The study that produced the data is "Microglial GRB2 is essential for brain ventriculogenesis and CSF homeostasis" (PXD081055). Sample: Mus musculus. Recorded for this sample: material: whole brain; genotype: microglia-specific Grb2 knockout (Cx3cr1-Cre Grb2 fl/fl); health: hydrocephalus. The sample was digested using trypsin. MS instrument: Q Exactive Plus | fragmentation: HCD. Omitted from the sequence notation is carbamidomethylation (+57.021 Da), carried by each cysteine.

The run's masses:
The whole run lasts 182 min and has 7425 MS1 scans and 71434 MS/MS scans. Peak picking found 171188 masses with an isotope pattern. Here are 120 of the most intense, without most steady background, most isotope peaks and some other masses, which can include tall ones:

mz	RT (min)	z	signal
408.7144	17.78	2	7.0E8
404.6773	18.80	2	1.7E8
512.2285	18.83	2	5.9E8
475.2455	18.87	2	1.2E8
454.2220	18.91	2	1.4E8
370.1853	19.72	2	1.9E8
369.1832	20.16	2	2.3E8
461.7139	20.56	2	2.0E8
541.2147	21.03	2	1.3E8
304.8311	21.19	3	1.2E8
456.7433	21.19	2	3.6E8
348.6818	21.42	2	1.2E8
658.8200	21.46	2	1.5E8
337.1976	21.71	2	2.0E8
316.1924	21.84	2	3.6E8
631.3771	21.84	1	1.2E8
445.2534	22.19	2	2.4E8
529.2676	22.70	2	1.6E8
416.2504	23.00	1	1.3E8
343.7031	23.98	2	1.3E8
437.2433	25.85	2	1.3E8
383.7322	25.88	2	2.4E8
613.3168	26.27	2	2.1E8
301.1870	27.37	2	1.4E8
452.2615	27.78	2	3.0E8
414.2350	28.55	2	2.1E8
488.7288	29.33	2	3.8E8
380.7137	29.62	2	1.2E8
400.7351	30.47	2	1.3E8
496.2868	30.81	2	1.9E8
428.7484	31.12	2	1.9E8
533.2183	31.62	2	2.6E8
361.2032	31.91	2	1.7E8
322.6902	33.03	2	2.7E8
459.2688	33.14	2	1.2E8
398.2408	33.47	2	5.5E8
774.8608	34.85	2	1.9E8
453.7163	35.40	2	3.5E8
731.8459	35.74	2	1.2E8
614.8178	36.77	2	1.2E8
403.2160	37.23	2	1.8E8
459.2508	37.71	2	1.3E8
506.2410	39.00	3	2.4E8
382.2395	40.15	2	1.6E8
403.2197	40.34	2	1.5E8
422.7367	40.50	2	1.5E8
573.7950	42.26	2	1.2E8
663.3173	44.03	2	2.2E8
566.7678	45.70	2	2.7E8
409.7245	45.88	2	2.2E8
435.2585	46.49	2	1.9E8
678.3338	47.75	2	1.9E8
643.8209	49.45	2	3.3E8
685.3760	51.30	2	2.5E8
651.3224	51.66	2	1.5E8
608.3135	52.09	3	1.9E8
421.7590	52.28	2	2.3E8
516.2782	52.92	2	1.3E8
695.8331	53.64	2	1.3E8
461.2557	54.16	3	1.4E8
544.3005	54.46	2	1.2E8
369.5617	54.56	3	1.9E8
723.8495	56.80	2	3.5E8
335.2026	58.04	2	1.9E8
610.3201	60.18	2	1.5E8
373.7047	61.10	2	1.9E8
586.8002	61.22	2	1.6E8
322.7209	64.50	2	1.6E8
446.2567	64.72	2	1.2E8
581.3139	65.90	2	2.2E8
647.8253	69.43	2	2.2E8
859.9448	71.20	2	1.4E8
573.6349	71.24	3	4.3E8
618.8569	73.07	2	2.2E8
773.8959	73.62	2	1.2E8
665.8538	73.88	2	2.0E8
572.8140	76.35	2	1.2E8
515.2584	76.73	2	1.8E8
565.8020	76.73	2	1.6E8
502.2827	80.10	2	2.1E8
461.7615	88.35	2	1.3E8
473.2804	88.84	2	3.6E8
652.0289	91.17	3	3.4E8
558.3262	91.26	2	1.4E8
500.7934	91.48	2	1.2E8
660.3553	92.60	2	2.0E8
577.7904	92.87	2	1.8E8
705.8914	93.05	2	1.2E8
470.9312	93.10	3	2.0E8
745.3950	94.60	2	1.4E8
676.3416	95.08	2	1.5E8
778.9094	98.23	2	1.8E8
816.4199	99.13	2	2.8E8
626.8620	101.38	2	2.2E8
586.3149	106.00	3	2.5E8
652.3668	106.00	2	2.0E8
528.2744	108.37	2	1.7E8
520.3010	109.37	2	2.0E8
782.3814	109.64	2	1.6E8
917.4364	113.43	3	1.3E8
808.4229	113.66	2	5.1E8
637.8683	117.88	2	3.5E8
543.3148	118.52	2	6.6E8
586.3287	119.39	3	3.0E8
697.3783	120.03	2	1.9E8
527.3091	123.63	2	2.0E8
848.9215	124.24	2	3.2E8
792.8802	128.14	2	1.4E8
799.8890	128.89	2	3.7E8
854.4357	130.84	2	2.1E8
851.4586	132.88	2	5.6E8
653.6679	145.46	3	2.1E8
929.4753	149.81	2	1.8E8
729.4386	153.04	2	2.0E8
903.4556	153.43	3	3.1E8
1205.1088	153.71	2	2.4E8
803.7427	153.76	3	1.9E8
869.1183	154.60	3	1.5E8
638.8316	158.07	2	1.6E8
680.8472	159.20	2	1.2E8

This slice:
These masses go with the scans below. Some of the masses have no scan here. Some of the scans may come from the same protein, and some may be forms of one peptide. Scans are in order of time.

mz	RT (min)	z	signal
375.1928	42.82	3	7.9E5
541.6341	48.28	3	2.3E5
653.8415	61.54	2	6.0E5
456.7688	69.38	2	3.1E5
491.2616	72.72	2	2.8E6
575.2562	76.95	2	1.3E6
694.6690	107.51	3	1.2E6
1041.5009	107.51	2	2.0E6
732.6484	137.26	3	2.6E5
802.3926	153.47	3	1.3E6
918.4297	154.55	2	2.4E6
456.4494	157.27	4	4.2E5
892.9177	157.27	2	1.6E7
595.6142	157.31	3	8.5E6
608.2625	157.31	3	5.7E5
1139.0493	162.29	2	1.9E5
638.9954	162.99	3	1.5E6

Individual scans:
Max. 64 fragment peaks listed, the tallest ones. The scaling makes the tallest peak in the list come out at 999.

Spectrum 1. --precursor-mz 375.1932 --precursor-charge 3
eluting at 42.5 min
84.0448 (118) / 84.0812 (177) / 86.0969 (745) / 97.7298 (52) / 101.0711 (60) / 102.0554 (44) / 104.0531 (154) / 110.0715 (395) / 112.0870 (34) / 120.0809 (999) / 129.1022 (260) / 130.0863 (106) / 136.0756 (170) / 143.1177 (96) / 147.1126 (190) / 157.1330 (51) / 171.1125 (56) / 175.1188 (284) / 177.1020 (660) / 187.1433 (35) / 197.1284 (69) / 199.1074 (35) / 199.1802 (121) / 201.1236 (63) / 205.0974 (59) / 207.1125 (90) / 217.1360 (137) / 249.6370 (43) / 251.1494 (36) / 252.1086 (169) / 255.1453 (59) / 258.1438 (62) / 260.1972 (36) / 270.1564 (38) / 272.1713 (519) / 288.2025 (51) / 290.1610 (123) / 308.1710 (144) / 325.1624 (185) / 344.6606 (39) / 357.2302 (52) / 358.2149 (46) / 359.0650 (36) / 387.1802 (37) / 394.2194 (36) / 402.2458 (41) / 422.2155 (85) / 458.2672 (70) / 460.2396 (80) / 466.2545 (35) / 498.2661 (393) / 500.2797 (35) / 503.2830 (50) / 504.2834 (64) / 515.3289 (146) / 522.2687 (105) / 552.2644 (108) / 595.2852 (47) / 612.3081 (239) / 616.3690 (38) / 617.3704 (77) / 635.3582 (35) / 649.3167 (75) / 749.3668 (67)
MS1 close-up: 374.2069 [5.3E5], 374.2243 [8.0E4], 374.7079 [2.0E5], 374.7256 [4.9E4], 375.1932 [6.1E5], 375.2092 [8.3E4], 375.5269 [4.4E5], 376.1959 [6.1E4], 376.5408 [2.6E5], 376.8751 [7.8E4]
Fragment assignments: 175.1188 = y(1) +R, 272.1713 = y(2) +P, 498.2661 = y(4) +PE, 249.6370 = y(4)^2, 612.3081 = y(5) +N, 749.3668 = y(6) +H, 460.2396 = y(8)^2 +GL, 205.0974 = b(2) +GF, 255.1453 = y(2)-NH3, 595.2852 = y(5)-NH3, 177.1020 = a(2), 143.1177 = int. GL-CO, 171.1125 = int. GL, 251.1494 = int. LH, 252.1086 = int. HN, 308.1710 = int. GLH, 422.2155 = int. GLHN, 84.0448 = imm E-H2O, 86.0969 = imm L/I, 102.0554 = imm E, 110.0715 = imm H, 112.0870 = imm R-NH3, 120.0809 = imm F
Call: GFGLHNPEPR
Confidence: confident, 99%

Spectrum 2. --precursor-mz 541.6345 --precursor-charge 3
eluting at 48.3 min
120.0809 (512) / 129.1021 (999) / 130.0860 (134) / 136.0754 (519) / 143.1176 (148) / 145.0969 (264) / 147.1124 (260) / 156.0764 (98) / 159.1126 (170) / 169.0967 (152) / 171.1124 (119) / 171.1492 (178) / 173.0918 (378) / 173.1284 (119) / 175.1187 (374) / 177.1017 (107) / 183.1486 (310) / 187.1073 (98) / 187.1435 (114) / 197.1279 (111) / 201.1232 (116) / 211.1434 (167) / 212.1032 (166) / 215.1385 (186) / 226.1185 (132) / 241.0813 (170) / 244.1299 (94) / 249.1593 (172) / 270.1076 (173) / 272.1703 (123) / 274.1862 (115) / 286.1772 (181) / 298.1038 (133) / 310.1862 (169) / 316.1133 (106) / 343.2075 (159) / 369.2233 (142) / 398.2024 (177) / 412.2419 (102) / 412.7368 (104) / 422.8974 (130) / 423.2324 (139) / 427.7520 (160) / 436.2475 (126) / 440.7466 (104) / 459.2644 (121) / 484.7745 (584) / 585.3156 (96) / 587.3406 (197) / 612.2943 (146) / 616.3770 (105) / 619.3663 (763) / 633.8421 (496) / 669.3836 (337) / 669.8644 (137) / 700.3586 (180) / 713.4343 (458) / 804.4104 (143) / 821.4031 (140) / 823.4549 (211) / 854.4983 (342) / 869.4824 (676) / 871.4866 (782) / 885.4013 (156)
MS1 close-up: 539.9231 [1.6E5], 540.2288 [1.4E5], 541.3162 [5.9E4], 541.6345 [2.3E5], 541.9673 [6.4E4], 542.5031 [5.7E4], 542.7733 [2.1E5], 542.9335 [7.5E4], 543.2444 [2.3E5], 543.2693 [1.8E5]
Fragment assignments: 175.1187 = y(1) +R, 274.1862 = y(2) +V, 869.4824 = y(7), 585.3156 = y(10)^2 +GDK, 633.8421 = y(11)^2 +P, 173.0918 = b(2) +TA, 286.1772 = b(3) +I, 145.0969 = a(2)
Call: TAIAPGDKPQIQEVR
Confidence: confident, 99%

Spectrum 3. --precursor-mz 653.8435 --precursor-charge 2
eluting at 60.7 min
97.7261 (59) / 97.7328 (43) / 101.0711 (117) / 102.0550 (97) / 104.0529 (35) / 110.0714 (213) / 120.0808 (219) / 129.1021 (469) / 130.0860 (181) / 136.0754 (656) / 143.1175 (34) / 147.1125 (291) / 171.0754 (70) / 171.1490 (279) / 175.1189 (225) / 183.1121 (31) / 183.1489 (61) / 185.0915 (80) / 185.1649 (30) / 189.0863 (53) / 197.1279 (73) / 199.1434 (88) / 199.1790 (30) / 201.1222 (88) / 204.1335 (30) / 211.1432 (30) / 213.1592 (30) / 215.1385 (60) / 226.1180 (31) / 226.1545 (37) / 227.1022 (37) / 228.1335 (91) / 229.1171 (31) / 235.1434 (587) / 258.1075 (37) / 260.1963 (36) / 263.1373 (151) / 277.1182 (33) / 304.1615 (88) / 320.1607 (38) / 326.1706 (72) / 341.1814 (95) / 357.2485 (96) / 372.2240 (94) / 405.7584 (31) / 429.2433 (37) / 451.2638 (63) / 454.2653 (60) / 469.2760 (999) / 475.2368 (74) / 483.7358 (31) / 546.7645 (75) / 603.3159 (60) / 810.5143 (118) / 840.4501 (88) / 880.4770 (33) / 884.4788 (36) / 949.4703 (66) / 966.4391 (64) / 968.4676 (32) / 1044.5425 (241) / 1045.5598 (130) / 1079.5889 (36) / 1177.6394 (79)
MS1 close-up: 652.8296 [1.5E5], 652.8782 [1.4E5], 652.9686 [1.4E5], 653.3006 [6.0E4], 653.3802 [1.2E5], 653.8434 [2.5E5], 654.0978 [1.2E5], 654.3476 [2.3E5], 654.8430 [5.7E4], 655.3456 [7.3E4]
Fragment assignments: 147.1125 = y(1) +K, 372.2240 = y(3) +PQ, 469.2760 = y(4) +P, 840.4501 = y(8), 1044.5425 = y(10) +GF, 263.1373 = b(2) +YV, 320.1607 = b(3) +G, 129.1021 = y(1)-H2O, 130.0860 = y(1)-NH3, 451.2638 = y(4)-H2O, 235.1434 = a(2), 183.1121 = int. TV-H2O, 197.1279 = int. VP, 201.1222 = int. TV, 226.1180 = int. PQ, 101.0711 = imm Q, 120.0808 = imm F, 136.0754 = imm Y
Call: YVGFGNTVPPQK
Confidence: confident, 99%

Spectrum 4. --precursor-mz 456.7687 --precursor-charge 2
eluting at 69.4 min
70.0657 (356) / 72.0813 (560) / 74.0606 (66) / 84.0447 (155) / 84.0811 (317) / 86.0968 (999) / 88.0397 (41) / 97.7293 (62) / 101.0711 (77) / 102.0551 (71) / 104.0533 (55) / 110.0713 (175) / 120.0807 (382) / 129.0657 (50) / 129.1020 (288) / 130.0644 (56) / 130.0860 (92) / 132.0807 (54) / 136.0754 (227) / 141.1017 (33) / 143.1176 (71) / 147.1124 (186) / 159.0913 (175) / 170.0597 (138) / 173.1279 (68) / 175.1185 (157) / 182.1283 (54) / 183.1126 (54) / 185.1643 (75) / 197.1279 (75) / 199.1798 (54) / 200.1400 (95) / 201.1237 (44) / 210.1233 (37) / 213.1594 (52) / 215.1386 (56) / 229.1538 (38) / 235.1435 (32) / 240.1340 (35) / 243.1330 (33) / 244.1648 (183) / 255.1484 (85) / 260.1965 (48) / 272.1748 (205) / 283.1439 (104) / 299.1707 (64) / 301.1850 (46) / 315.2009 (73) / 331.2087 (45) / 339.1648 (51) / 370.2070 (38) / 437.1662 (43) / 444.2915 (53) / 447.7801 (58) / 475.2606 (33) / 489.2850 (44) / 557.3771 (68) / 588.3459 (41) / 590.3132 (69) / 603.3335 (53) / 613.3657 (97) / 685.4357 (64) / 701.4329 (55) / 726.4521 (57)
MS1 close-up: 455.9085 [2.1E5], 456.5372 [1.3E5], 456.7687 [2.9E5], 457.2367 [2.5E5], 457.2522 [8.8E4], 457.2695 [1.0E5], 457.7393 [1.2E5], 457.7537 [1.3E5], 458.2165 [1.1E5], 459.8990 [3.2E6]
Fragment assignments: 147.1124 = y(1) +K, 244.1648 = y(2) +P, 315.2009 = y(3) +A, 613.3657 = y(6) +NAI, 726.4521 = y(7) +I, 129.1020 = y(1)-H2O, 130.0860 = y(1)-NH3, 272.1748 = a(2), 299.1707 = int. INA, 370.2070 = int. NAIA, 70.0657 = imm P, 84.0811 = imm K-NH3, 86.0968 = imm L/I, 159.0913 = imm W
Call: WINAIAPK
Confidence: confident, 99%

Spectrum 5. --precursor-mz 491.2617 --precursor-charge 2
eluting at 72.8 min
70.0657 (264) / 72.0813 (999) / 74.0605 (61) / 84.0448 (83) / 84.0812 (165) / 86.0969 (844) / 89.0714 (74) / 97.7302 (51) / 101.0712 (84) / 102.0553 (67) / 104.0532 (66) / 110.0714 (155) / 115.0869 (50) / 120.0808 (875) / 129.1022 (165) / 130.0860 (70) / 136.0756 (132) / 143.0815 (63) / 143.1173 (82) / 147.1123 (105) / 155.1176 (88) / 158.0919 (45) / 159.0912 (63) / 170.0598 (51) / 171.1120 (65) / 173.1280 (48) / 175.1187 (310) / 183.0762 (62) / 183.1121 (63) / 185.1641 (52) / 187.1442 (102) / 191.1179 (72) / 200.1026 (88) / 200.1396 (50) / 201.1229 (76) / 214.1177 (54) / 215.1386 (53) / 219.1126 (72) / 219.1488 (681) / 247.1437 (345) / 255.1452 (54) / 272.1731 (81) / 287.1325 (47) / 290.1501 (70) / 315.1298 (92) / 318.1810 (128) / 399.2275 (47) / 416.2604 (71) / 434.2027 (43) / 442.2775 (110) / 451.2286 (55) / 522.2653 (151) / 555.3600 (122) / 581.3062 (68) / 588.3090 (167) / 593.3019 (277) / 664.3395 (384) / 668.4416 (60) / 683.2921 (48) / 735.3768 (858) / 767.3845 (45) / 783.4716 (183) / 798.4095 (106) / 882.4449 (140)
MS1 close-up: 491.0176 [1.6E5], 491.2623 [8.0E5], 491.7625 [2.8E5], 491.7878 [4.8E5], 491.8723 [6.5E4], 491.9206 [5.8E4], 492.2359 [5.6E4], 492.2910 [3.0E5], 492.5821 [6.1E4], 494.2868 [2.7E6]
Fragment assignments: 175.1187 = y(1) +R, 451.2286 = y(3) +FE, 522.2653 = y(4) +A, 593.3019 = y(5) +A, 664.3395 = y(6) +A, 735.3768 = y(7) +A, 882.4449 = y(8) +F, 247.1437 = b(2) +VF, 318.1810 = b(3) +A, 158.0919 = y(1)-NH3, 287.1325 = y(2)-NH3, 434.2027 = y(3)-NH3, 219.1488 = a(2), 115.0869 = int. AA-CO, 143.0815 = int. AA, 191.1179 = int. FA-CO, 214.1177 = int. AAA, 219.1126 = int. FA, 290.1501 = int. FAA, 72.0813 = imm V, 84.0448 = imm E-H2O, 102.0553 = imm E, 120.0808 = imm F
Call: VFAAAAFER
Confidence: confident, 99%

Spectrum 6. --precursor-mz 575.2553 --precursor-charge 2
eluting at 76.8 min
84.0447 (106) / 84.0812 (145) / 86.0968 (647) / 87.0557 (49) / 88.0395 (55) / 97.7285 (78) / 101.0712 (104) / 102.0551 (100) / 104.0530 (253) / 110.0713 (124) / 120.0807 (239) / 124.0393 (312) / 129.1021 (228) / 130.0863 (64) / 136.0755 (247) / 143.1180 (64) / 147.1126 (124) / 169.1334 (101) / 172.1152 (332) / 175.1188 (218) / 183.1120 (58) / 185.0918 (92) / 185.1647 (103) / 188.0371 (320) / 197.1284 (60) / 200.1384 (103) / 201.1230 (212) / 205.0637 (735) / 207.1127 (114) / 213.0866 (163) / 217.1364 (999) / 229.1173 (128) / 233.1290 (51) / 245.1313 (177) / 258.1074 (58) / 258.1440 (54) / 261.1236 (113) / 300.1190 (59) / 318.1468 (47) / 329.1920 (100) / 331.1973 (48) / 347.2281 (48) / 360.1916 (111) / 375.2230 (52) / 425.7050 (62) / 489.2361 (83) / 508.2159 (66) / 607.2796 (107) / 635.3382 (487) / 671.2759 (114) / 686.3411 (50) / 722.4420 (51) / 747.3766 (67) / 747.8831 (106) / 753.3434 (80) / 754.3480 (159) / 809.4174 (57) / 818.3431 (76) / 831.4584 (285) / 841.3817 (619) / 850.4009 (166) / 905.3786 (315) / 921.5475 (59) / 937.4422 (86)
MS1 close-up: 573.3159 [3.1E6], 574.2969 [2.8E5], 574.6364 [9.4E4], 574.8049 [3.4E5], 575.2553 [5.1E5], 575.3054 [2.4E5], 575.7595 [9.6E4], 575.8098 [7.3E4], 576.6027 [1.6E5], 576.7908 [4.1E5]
Fragment assignments: 175.1188 = y(1) +R, 508.2159 = y(4) +DM(ox)A, 671.2759 = y(5) +Y, 818.3431 = y(6) +F, 905.3786 = y(7) +S, 245.1313 = b(2) +MI, 329.1920 = y(3)-CH4SO, 607.2796 = y(5)-CH4SO, 754.3480 = y(6)-CH4SO, 841.3817 = y(7)-CH4SO, 217.1364 = a(2), 86.0968 = imm L/I, 88.0395 = imm D, 104.0530 = imm M, 120.0807 = imm F, 136.0755 = imm Y
Call: MISFYDM(ox)AR
Confidence: likely, 75%

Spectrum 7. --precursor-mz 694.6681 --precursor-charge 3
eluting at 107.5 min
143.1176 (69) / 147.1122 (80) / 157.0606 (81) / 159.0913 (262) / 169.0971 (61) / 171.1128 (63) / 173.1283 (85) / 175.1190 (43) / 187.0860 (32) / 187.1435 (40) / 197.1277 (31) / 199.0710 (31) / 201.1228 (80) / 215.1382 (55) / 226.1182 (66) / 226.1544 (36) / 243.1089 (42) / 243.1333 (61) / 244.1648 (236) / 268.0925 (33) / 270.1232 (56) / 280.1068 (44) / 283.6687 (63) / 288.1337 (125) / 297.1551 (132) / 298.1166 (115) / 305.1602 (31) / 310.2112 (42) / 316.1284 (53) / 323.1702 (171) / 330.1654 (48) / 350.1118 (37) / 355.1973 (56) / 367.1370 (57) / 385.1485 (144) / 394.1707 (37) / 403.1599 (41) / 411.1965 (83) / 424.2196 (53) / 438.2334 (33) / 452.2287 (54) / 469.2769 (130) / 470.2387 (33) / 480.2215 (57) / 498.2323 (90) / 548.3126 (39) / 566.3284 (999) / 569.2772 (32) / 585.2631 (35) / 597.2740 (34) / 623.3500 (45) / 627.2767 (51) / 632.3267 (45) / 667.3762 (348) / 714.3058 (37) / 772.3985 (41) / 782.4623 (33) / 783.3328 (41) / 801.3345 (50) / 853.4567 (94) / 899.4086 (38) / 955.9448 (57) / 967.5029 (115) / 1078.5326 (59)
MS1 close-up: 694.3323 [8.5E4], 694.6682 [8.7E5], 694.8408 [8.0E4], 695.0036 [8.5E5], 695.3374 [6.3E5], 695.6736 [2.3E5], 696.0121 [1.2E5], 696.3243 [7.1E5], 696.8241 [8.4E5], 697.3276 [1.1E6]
Fragment assignments: 147.1122 = y(1) +K, 244.1648 = y(2) +P, 469.2769 = y(4) +PQ, 566.3284 = y(5) +P, 283.6687 = y(5)^2, 667.3762 = y(6) +T, 853.4567 = y(7) +W, 967.5029 = y(8) +N, 632.3267 = y(11)^2 +PAQ, 316.1284 = b(2) +EW, 403.1599 = b(3) +S, 226.1544 = y(2)-H2O, 355.1973 = y(3)-NH3, 1078.5326 = y(9)-NH3, 298.1166 = b(2)-H2O, 385.1485 = b(3)-H2O, 498.2323 = b(4)-H2O, 627.2767 = b(5)-H2O, 714.3058 = b(6)-H2O, 801.3345 = b(7)-H2O, 288.1337 = a(2), 169.0971 = int. PA, 173.1283 = int. SL-CO, 201.1228 = int. SL, 215.1382 = int. LE-CO, 226.1182 = int. PQ, 243.1089 = int. QN, 243.1333 = int. LE, 297.1551 = int. PAQ, 323.1702 = int. PPQ, 330.1654 = int. SLE, 411.1965 = int. PAQN, 424.2196 = int. TPPQ, 597.2740 = int. PAQNW, 159.0913 = imm W
Call: EWSLESSPAQNWTPPQPK
Confidence: confident, 99%

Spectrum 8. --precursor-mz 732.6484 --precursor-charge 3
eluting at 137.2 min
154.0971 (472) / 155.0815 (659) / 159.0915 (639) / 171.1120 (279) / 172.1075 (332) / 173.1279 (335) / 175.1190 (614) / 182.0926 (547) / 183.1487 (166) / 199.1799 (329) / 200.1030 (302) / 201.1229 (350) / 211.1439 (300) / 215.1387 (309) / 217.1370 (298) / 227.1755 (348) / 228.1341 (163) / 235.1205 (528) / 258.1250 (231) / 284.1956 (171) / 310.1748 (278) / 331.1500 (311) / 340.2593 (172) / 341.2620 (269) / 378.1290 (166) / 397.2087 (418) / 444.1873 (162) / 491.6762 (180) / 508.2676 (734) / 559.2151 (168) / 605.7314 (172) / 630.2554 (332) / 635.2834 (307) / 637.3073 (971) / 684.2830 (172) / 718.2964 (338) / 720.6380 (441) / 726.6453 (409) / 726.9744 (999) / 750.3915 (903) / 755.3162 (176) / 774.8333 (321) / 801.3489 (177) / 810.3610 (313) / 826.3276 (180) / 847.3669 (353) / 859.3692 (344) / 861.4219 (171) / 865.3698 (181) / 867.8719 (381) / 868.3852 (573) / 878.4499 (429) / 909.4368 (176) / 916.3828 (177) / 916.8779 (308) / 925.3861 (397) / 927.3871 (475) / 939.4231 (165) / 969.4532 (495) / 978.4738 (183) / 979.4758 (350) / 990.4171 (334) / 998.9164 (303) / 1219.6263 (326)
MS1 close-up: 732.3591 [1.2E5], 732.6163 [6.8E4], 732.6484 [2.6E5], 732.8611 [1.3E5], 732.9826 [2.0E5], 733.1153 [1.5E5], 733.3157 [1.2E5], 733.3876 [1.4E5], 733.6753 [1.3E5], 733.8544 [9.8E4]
Fragment assignments: 310.1748 = y(2) +YK, 397.2087 = y(3) +S, 755.3162 = y(6) +NED, 969.4532 = y(8) +TL, 718.2964 = y(12)^2, 774.8333 = y(13)^2 +I, 810.3610 = y(14)^2 +A, 867.8719 = y(15)^2 +D, 925.3861 = y(16)^2 +D, 998.9164 = y(17)^2 +F, 200.1030 = b(2) +QA, 801.3489 = y(14)-H2O^2, 859.3692 = y(15)-NH3^2, 916.3828 = y(16)-H2O^2, 916.8779 = y(16)-NH3^2, 990.4171 = y(17)-NH3^2, 182.0926 = b(2)-H2O, 444.1873 = b(4)-H2O, 559.2151 = b(5)-H2O, 630.2554 = b(6)-H2O, 172.1075 = a(2), 726.6453 = precursor-H2O^3, 726.9744 = precursor-NH3^3, 378.1290 = int. FDD
Call: QAFDDAIAELDTLNEDSYK and a calcium ion in place of two protons (+37.947 Da), position not fixed by the fragments
Confidence: probable, 90%

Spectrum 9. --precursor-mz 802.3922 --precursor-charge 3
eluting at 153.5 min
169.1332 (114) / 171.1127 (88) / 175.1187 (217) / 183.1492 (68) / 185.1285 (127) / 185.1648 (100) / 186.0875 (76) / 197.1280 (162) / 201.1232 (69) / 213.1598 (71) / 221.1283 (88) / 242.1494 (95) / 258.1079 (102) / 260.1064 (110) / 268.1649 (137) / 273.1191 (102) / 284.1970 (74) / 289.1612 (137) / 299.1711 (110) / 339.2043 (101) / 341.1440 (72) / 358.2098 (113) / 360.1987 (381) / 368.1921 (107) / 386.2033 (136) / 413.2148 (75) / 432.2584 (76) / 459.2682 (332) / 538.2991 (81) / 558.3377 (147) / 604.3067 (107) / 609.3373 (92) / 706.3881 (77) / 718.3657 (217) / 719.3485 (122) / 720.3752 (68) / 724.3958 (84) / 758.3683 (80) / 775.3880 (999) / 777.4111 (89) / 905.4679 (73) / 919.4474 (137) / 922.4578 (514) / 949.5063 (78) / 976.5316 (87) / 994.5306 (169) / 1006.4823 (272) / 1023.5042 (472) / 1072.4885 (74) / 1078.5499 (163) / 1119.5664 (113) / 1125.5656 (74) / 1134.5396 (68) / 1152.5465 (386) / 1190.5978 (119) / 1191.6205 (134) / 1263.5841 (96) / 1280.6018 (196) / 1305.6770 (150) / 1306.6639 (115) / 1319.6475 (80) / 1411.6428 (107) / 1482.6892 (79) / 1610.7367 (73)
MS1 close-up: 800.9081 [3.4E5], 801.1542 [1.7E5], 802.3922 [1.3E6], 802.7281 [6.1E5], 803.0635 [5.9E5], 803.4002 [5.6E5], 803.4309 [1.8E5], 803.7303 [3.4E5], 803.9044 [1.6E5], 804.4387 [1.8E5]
Fragment assignments: 175.1187 = y(1) +R, 289.1612 = y(2) +N, 360.1987 = y(3) +A, 459.2682 = y(4) +V, 558.3377 = y(5) +V, 718.3657 = y(6) +C, 775.3880 = y(7) +G, 922.4578 = y(8) +F, 1023.5042 = y(9) +T, 1152.5465 = y(10) +E, 1280.6018 = y(11) +Q, 1411.6428 = y(12) +M, 1482.6892 = y(13) +A, 1610.7367 = y(15) +GA, 242.1494 = b(3) +GAL, 299.1711 = b(4) +G, 386.2033 = b(5) +S, 724.3958 = b(9), 994.5306 = b(13), 1125.5656 = b(14) +M, 1006.4823 = y(9)-NH3, 1134.5396 = y(10)-H2O, 1263.5841 = y(11)-NH3, 368.1921 = b(5)-H2O, 706.3881 = b(9)-H2O, 358.2098 = a(5), 169.1332 = int. PV-CO, 171.1127 = int. LG, 185.1285 = int. AL, 186.0875 = int. AN, 197.1280 = int. PV, 258.1079 = int. QE, 260.1064 = int. MQ, 268.1649 = int. PVA, 339.2043 = int. PVAA
Call: GALGSPVAAAGAAMQETFGCVVANR
Confidence: confident, 99%

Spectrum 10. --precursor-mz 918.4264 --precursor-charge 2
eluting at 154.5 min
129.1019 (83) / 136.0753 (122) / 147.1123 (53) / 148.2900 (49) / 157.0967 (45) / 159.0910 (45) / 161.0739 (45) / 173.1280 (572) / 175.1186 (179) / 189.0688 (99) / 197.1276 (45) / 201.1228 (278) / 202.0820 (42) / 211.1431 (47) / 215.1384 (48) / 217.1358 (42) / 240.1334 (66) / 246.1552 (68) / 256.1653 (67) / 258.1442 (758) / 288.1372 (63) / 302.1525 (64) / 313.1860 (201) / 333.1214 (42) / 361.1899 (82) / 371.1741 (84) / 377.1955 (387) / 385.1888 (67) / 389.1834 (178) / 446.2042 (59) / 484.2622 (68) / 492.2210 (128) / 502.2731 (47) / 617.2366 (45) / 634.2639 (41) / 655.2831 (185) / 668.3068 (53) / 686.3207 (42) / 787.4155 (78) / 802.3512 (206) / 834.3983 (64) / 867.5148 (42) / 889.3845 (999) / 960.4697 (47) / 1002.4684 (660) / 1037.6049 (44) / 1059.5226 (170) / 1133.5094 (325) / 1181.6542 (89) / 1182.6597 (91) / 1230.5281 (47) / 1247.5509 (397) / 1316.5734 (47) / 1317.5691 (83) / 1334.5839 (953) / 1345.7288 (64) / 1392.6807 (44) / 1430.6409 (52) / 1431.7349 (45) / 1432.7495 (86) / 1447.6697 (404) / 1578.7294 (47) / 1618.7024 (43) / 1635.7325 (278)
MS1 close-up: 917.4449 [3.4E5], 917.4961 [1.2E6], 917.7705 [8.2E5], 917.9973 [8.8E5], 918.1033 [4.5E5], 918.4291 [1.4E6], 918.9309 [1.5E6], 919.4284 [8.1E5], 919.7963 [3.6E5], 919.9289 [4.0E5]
Fragment assignments: 175.1186 = y(1) +R, 246.1552 = y(2) +A, 377.1955 = y(3) +M, 492.2210 = y(4) +D, 655.2831 = y(5) +Y, 802.3512 = y(6) +F, 889.3845 = y(7) +S, 1002.4684 = y(8) +I, 1133.5094 = y(9) +M, 1247.5509 = y(10) +N, 1334.5839 = y(11) +S, 1447.6697 = y(12) +L, 1635.7325 = y(14) +GM, 201.1228 = b(2) +TV, 258.1442 = b(3) +G, 389.1834 = b(4) +M, 502.2731 = b(5) +L, 1230.5281 = y(10)-NH3, 1316.5734 = y(11)-H2O, 1430.6409 = y(12)-NH3, 1618.7024 = y(14)-NH3, 240.1334 = b(3)-H2O, 371.1741 = b(4)-H2O, 484.2622 = b(5)-H2O, 686.3207 = b(7)-NH3, 173.1280 = a(2), 361.1899 = a(4), 129.1019 = int. VG-CO, 157.0967 = int. VG, 161.0739 = int. GM-CO, 189.0688 = int. GM, 202.0820 = int. SN, 288.1372 = int. VGM, 302.1525 = int. GML, 333.1214 = int. SNM, 446.2042 = int. MLSN, 136.0753 = imm Y
Call: TVGMLSNMISFYDMAR
Confidence: confident, 99%

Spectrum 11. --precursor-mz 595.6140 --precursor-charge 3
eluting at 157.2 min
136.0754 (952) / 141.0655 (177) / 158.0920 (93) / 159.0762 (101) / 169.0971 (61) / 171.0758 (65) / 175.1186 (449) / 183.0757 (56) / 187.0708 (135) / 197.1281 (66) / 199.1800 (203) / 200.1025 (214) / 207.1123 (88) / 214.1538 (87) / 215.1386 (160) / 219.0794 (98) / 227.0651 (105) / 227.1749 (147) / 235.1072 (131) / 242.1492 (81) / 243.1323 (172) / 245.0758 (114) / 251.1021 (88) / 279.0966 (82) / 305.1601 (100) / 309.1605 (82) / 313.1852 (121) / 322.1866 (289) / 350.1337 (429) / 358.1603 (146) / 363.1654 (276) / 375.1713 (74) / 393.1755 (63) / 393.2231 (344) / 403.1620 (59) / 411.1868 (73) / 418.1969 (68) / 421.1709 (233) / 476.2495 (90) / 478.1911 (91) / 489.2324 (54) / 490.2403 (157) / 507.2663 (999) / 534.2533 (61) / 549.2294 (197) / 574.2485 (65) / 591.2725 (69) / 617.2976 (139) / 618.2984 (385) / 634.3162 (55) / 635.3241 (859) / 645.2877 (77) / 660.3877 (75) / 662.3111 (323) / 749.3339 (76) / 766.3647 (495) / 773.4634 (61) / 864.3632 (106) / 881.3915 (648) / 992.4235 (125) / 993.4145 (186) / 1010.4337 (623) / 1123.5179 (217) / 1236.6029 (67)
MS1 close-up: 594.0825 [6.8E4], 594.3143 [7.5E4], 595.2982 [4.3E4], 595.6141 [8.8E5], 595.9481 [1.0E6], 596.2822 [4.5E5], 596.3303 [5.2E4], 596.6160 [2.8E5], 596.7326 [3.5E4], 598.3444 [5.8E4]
Fragment assignments: 175.1186 = y(1) +R, 322.1866 = y(2) +F, 393.2231 = y(3) +A, 507.2663 = y(4) +N, 635.3241 = y(5) +Q, 766.3647 = y(6) +M, 881.3915 = y(7) +D, 1010.4337 = y(8) +E, 1123.5179 = y(9) +L, 1236.6029 = y(10) +L, 187.0708 = b(2) +AD, 350.1337 = b(3) +Y, 421.1709 = b(4) +A, 549.2294 = b(5) +Q, 662.3111 = b(6) +L, 158.0920 = y(1)-NH3, 305.1601 = y(2)-NH3, 490.2403 = y(4)-NH3, 618.2984 = y(5)-NH3, 749.3339 = y(6)-NH3, 375.1713 = y(6)-NH3^2, 864.3632 = y(7)-NH3, 992.4235 = y(8)-H2O, 993.4145 = y(8)-NH3, 403.1620 = b(4)-H2O, 645.2877 = b(6)-NH3, 159.0762 = a(2), 393.1755 = a(4), 634.3162 = a(6), 199.1800 = int. LL-CO, 200.1025 = int. AQ, 207.1123 = int. YA-CO, 214.1538 = int. QL-CO, 215.1386 = int. LE-CO, 227.0651 = int. ED-H2O, 227.1749 = int. LL, 235.1072 = int. YA, 242.1492 = int. QL, 243.1323 = int. LE, 245.0758 = int. ED, 251.1021 = int. DY-CO, 279.0966 = int. DY, 313.1852 = int. AQL, 358.1603 = int. LED, 363.1654 = int. YAQ, 476.2495 = int. YAQL, 478.1911 = int. DYAQ, 136.0754 = imm Y
Call: ADYAQLLEDMQNAFR
Confidence: confident, 99%

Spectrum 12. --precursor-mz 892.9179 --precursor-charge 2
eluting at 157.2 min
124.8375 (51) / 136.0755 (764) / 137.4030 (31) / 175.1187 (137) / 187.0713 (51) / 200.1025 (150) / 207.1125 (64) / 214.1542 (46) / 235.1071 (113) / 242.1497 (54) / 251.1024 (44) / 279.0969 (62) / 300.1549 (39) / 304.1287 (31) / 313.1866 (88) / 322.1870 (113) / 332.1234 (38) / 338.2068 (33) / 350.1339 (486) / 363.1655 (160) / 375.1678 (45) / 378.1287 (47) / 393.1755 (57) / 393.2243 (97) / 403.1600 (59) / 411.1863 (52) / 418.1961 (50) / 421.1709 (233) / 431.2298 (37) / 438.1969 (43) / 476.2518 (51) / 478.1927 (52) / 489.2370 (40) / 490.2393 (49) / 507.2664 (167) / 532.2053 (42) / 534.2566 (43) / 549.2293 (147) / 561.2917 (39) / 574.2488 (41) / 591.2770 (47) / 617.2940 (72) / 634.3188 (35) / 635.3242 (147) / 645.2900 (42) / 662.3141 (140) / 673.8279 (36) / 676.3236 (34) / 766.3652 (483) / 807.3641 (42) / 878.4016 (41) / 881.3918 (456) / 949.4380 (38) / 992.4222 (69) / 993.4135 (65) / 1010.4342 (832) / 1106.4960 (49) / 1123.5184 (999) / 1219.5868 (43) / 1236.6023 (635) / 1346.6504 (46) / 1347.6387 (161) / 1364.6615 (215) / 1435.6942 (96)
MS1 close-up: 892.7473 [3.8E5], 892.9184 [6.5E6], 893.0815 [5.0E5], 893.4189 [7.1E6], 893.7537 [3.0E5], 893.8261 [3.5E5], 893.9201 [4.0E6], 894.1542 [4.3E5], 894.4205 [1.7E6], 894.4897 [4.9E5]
Same neutral mass as scan 11, in a different charge state and at about the same time. The peaks in common include scan 11's y(3), y(4), y(5), y(6), y(7), y(8), y(9) and y(10).
Fragment assignments: 175.1187 = y(1) +R, 322.1870 = y(2) +F, 393.2243 = y(3) +A, 507.2664 = y(4) +N, 635.3242 = y(5) +Q, 766.3652 = y(6) +M, 881.3918 = y(7) +D, 1010.4342 = y(8) +E, 1123.5184 = y(9) +L, 1236.6023 = y(10) +L, 1364.6615 = y(11) +Q, 1435.6942 = y(12) +A, 187.0713 = b(2) +AD, 350.1339 = b(3) +Y, 421.1709 = b(4) +A, 549.2293 = b(5) +Q, 662.3141 = b(6) +L, 490.2393 = y(4)-NH3, 992.4222 = y(8)-H2O, 993.4135 = y(8)-NH3, 1106.4960 = y(9)-NH3, 1219.5868 = y(10)-NH3, 1346.6504 = y(11)-H2O, 1347.6387 = y(11)-NH3, 673.8279 = y(11)-H2O^2, 332.1234 = b(3)-H2O, 403.1600 = b(4)-H2O, 532.2053 = b(5)-NH3, 645.2900 = b(6)-NH3, 393.1755 = a(4), 634.3188 = a(6), 200.1025 = int. AQ, 207.1125 = int. YA-CO, 214.1542 = int. QL-CO, 235.1071 = int. YA, 242.1497 = int. QL, 251.1024 = int. DY-CO, 279.0969 = int. DY, 313.1866 = int. AQL, 363.1655 = int. YAQ, 476.2518 = int. YAQL, 478.1927 = int. DYAQ, 136.0755 = imm Y
Call: ADYAQLLEDMQNAFR
Confidence: confident, 99%

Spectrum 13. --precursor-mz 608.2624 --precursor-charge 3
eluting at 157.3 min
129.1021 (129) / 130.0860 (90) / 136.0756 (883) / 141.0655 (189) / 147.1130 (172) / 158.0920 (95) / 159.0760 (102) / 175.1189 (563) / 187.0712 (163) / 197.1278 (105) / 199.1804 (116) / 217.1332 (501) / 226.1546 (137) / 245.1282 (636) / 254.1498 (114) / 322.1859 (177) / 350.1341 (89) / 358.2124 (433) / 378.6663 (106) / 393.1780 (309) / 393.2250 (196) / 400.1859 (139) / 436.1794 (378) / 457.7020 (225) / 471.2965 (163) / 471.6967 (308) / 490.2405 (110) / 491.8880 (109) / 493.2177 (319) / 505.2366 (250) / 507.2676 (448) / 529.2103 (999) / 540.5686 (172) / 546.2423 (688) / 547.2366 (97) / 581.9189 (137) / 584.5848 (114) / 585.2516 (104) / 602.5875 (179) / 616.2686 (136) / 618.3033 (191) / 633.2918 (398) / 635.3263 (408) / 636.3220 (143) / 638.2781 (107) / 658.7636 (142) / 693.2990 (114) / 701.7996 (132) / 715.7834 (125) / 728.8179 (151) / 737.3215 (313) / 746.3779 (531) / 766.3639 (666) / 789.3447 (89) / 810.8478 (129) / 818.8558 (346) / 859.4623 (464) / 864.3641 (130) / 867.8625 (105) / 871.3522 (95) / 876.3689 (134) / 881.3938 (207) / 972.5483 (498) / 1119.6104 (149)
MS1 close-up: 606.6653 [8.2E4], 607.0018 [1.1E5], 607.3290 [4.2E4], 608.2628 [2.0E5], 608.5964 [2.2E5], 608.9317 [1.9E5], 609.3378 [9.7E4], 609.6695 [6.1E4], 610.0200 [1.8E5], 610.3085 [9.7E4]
Relative to scan 12, the neutral mass is about 37.94 Da heavier. Recurring here: scan 12's b(3), y(1), y(2), y(3), y(4), y(5), y(6) and y(7).
Fragment assignments: 175.1189 = y(1) +R, 322.1859 = y(2) +F, 393.2250 = y(3) +A, 507.2676 = y(4) +N, 635.3263 = y(5) +Q, 766.3639 = y(6) +M, 881.3938 = y(7) +D, 701.7996 = y(11)^2, 737.3215 = y(12)^2 +A, 491.8880 = y(12)^3, 818.8558 = y(13)^2 +Y, 546.2423 = y(13)^3, 876.3689 = y(14)^2 +D, 584.5848 = y(14)^3, 187.0712 = b(2) +AD, 350.1341 = b(3) +Y, 158.0920 = y(1)-NH3, 490.2405 = y(4)-NH3, 618.3033 = y(5)-NH3, 864.3641 = y(7)-NH3, 693.2990 = y(11)-NH3^2, 728.8179 = y(12)-NH3^2, 867.8625 = y(14)-NH3^2, 159.0760 = a(2), 602.5875 = precursor-NH3^3, 136.0756 = imm Y
Call: ADYAQLLEDMQNAFR, carrying a calcium ion in place of two protons (+37.947 Da) at an undetermined site
Confidence: probable, 90%

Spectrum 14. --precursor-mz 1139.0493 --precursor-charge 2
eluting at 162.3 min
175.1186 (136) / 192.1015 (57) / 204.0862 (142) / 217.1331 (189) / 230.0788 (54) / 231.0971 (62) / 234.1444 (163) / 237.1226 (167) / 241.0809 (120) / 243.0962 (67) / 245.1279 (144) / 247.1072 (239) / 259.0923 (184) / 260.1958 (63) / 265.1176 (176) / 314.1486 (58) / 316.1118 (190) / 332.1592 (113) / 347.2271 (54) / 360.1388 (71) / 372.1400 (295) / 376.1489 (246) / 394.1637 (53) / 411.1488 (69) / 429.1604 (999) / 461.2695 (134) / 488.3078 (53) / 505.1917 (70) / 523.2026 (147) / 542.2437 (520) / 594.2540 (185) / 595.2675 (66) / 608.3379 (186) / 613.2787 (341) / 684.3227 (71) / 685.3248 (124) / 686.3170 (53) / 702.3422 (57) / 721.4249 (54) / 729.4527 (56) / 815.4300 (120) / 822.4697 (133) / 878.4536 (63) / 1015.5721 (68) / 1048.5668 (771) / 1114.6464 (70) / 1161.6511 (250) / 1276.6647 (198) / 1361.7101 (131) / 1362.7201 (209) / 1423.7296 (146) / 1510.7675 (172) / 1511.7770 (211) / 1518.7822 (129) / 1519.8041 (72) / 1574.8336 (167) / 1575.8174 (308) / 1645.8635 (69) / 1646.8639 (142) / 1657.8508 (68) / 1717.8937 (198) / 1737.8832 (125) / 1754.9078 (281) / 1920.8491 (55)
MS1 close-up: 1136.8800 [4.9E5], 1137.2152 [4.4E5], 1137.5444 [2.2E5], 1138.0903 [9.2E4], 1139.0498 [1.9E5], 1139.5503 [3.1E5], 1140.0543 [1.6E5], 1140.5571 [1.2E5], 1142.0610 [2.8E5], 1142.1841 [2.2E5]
Fragment assignments: 234.1444 = y(2) +SK, 347.2271 = y(3) +I, 461.2695 = y(4) +N, 608.3379 = y(5) +F, 721.4249 = y(6) +L, 822.4697 = y(7) +T, 1048.5668 = y(9) +PE, 1161.6511 = y(10) +L, 1276.6647 = y(11) +D, 1423.7296 = y(12) +F, 1510.7675 = y(13) +S, 1657.8508 = y(14) +F, 1754.9078 = y(15) +P, 265.1176 = b(2) +YT, 394.1637 = b(3) +E, 523.2026 = b(4) +E, 1737.8832 = y(15)-NH3, 247.1072 = b(2)-H2O, 376.1489 = b(3)-H2O, 505.1917 = b(4)-H2O, 237.1226 = a(2), 314.1486 = int. PFS-H2O, 332.1592 = int. PFS, 360.1388 = int. TEE, 594.2540 = int. PFSFD, 702.3422 = int. PETLFN, 1511.7770 = y(13) isotope
Call: YTEEPFSFDLPETLFNISK
Confidence: confident, 99%

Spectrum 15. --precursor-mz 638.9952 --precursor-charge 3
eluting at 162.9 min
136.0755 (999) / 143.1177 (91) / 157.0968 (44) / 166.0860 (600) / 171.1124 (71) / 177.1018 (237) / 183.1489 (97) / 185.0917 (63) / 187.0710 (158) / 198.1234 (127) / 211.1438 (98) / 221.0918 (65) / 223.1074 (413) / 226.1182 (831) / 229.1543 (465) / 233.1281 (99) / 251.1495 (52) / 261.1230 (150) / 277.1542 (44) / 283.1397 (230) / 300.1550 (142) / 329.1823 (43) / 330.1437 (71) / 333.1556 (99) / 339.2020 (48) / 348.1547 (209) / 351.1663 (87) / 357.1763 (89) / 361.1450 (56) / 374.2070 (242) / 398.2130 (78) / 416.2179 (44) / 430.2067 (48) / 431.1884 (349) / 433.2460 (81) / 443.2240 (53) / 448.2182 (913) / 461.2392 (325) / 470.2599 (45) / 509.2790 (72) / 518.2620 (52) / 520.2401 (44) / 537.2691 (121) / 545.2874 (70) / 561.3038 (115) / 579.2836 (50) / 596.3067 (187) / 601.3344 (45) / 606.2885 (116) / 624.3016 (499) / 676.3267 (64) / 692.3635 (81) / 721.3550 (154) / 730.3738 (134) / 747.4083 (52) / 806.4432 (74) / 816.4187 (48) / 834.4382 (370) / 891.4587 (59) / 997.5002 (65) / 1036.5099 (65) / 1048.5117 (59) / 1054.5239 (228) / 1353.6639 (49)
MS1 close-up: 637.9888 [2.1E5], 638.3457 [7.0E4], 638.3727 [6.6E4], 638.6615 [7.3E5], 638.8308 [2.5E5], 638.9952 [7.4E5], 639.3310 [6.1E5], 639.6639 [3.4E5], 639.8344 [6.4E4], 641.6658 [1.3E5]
Fragment assignments: -
Call: not identified

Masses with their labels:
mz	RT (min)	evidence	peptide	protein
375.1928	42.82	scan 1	GFGLHNPEPR	Dpp10
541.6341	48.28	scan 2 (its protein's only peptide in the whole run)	TAIAPGDKPQIQEVR	Slc4a3 (rests on one peptide)
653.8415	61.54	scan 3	YVGFGNTVPPQK	Arfgap1
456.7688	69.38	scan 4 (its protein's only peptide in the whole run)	WINAIAPK	Fam185a (rests on one peptide)
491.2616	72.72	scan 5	VFAAAAFER	Epm2aip1
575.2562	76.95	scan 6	MISFYDM(ox)AR (uncertain)	Atp6v1a, if the peptide is right
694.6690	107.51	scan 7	EWSLESSPAQNWTPPQPK	Arfgap1
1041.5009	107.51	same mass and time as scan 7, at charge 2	EWSLESSPAQNWTPPQPK	Arfgap1
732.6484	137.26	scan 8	QAFDDAIAELDTLNEDSYK and a calcium ion in place of two protons (+37.947 Da), position not fixed by the fragments	Ywhah
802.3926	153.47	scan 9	GALGSPVAAAGAAMQETFGCVVANR	Habp4
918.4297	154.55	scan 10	TVGMLSNMISFYDMAR	Atp6v1a
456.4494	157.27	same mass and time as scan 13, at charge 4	ADYAQLLEDMQNAFR with a calcium ion in place of two protons (+37.947 Da) (unlocalised)	Atp6v1a
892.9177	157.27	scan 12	ADYAQLLEDMQNAFR	Atp6v1a
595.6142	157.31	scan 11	ADYAQLLEDMQNAFR	Atp6v1a
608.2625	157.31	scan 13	ADYAQLLEDMQNAFR with a calcium ion in place of two protons (+37.947 Da); the site is not settled	Atp6v1a
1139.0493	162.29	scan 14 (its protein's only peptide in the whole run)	YTEEPFSFDLPETLFNISK	Ift122 (rests on one peptide)
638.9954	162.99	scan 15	unknown	-

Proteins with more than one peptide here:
- Scans 3 and 7: 2 peptides of ADP-ribosylation factor GTPase-activating protein 1 (Arfgap1, Q9EPJ9). These scans cover residues 123-140 and 183-194 of its 414 residues.
- Scans 10, 11, 12 and 13: 2 peptides of V-type proton ATPase catalytic subunit A (Atp6v1a, P50516). These scans cover residues 537-552 and 599-613 of its 617 residues. Scan 6 may belong here too.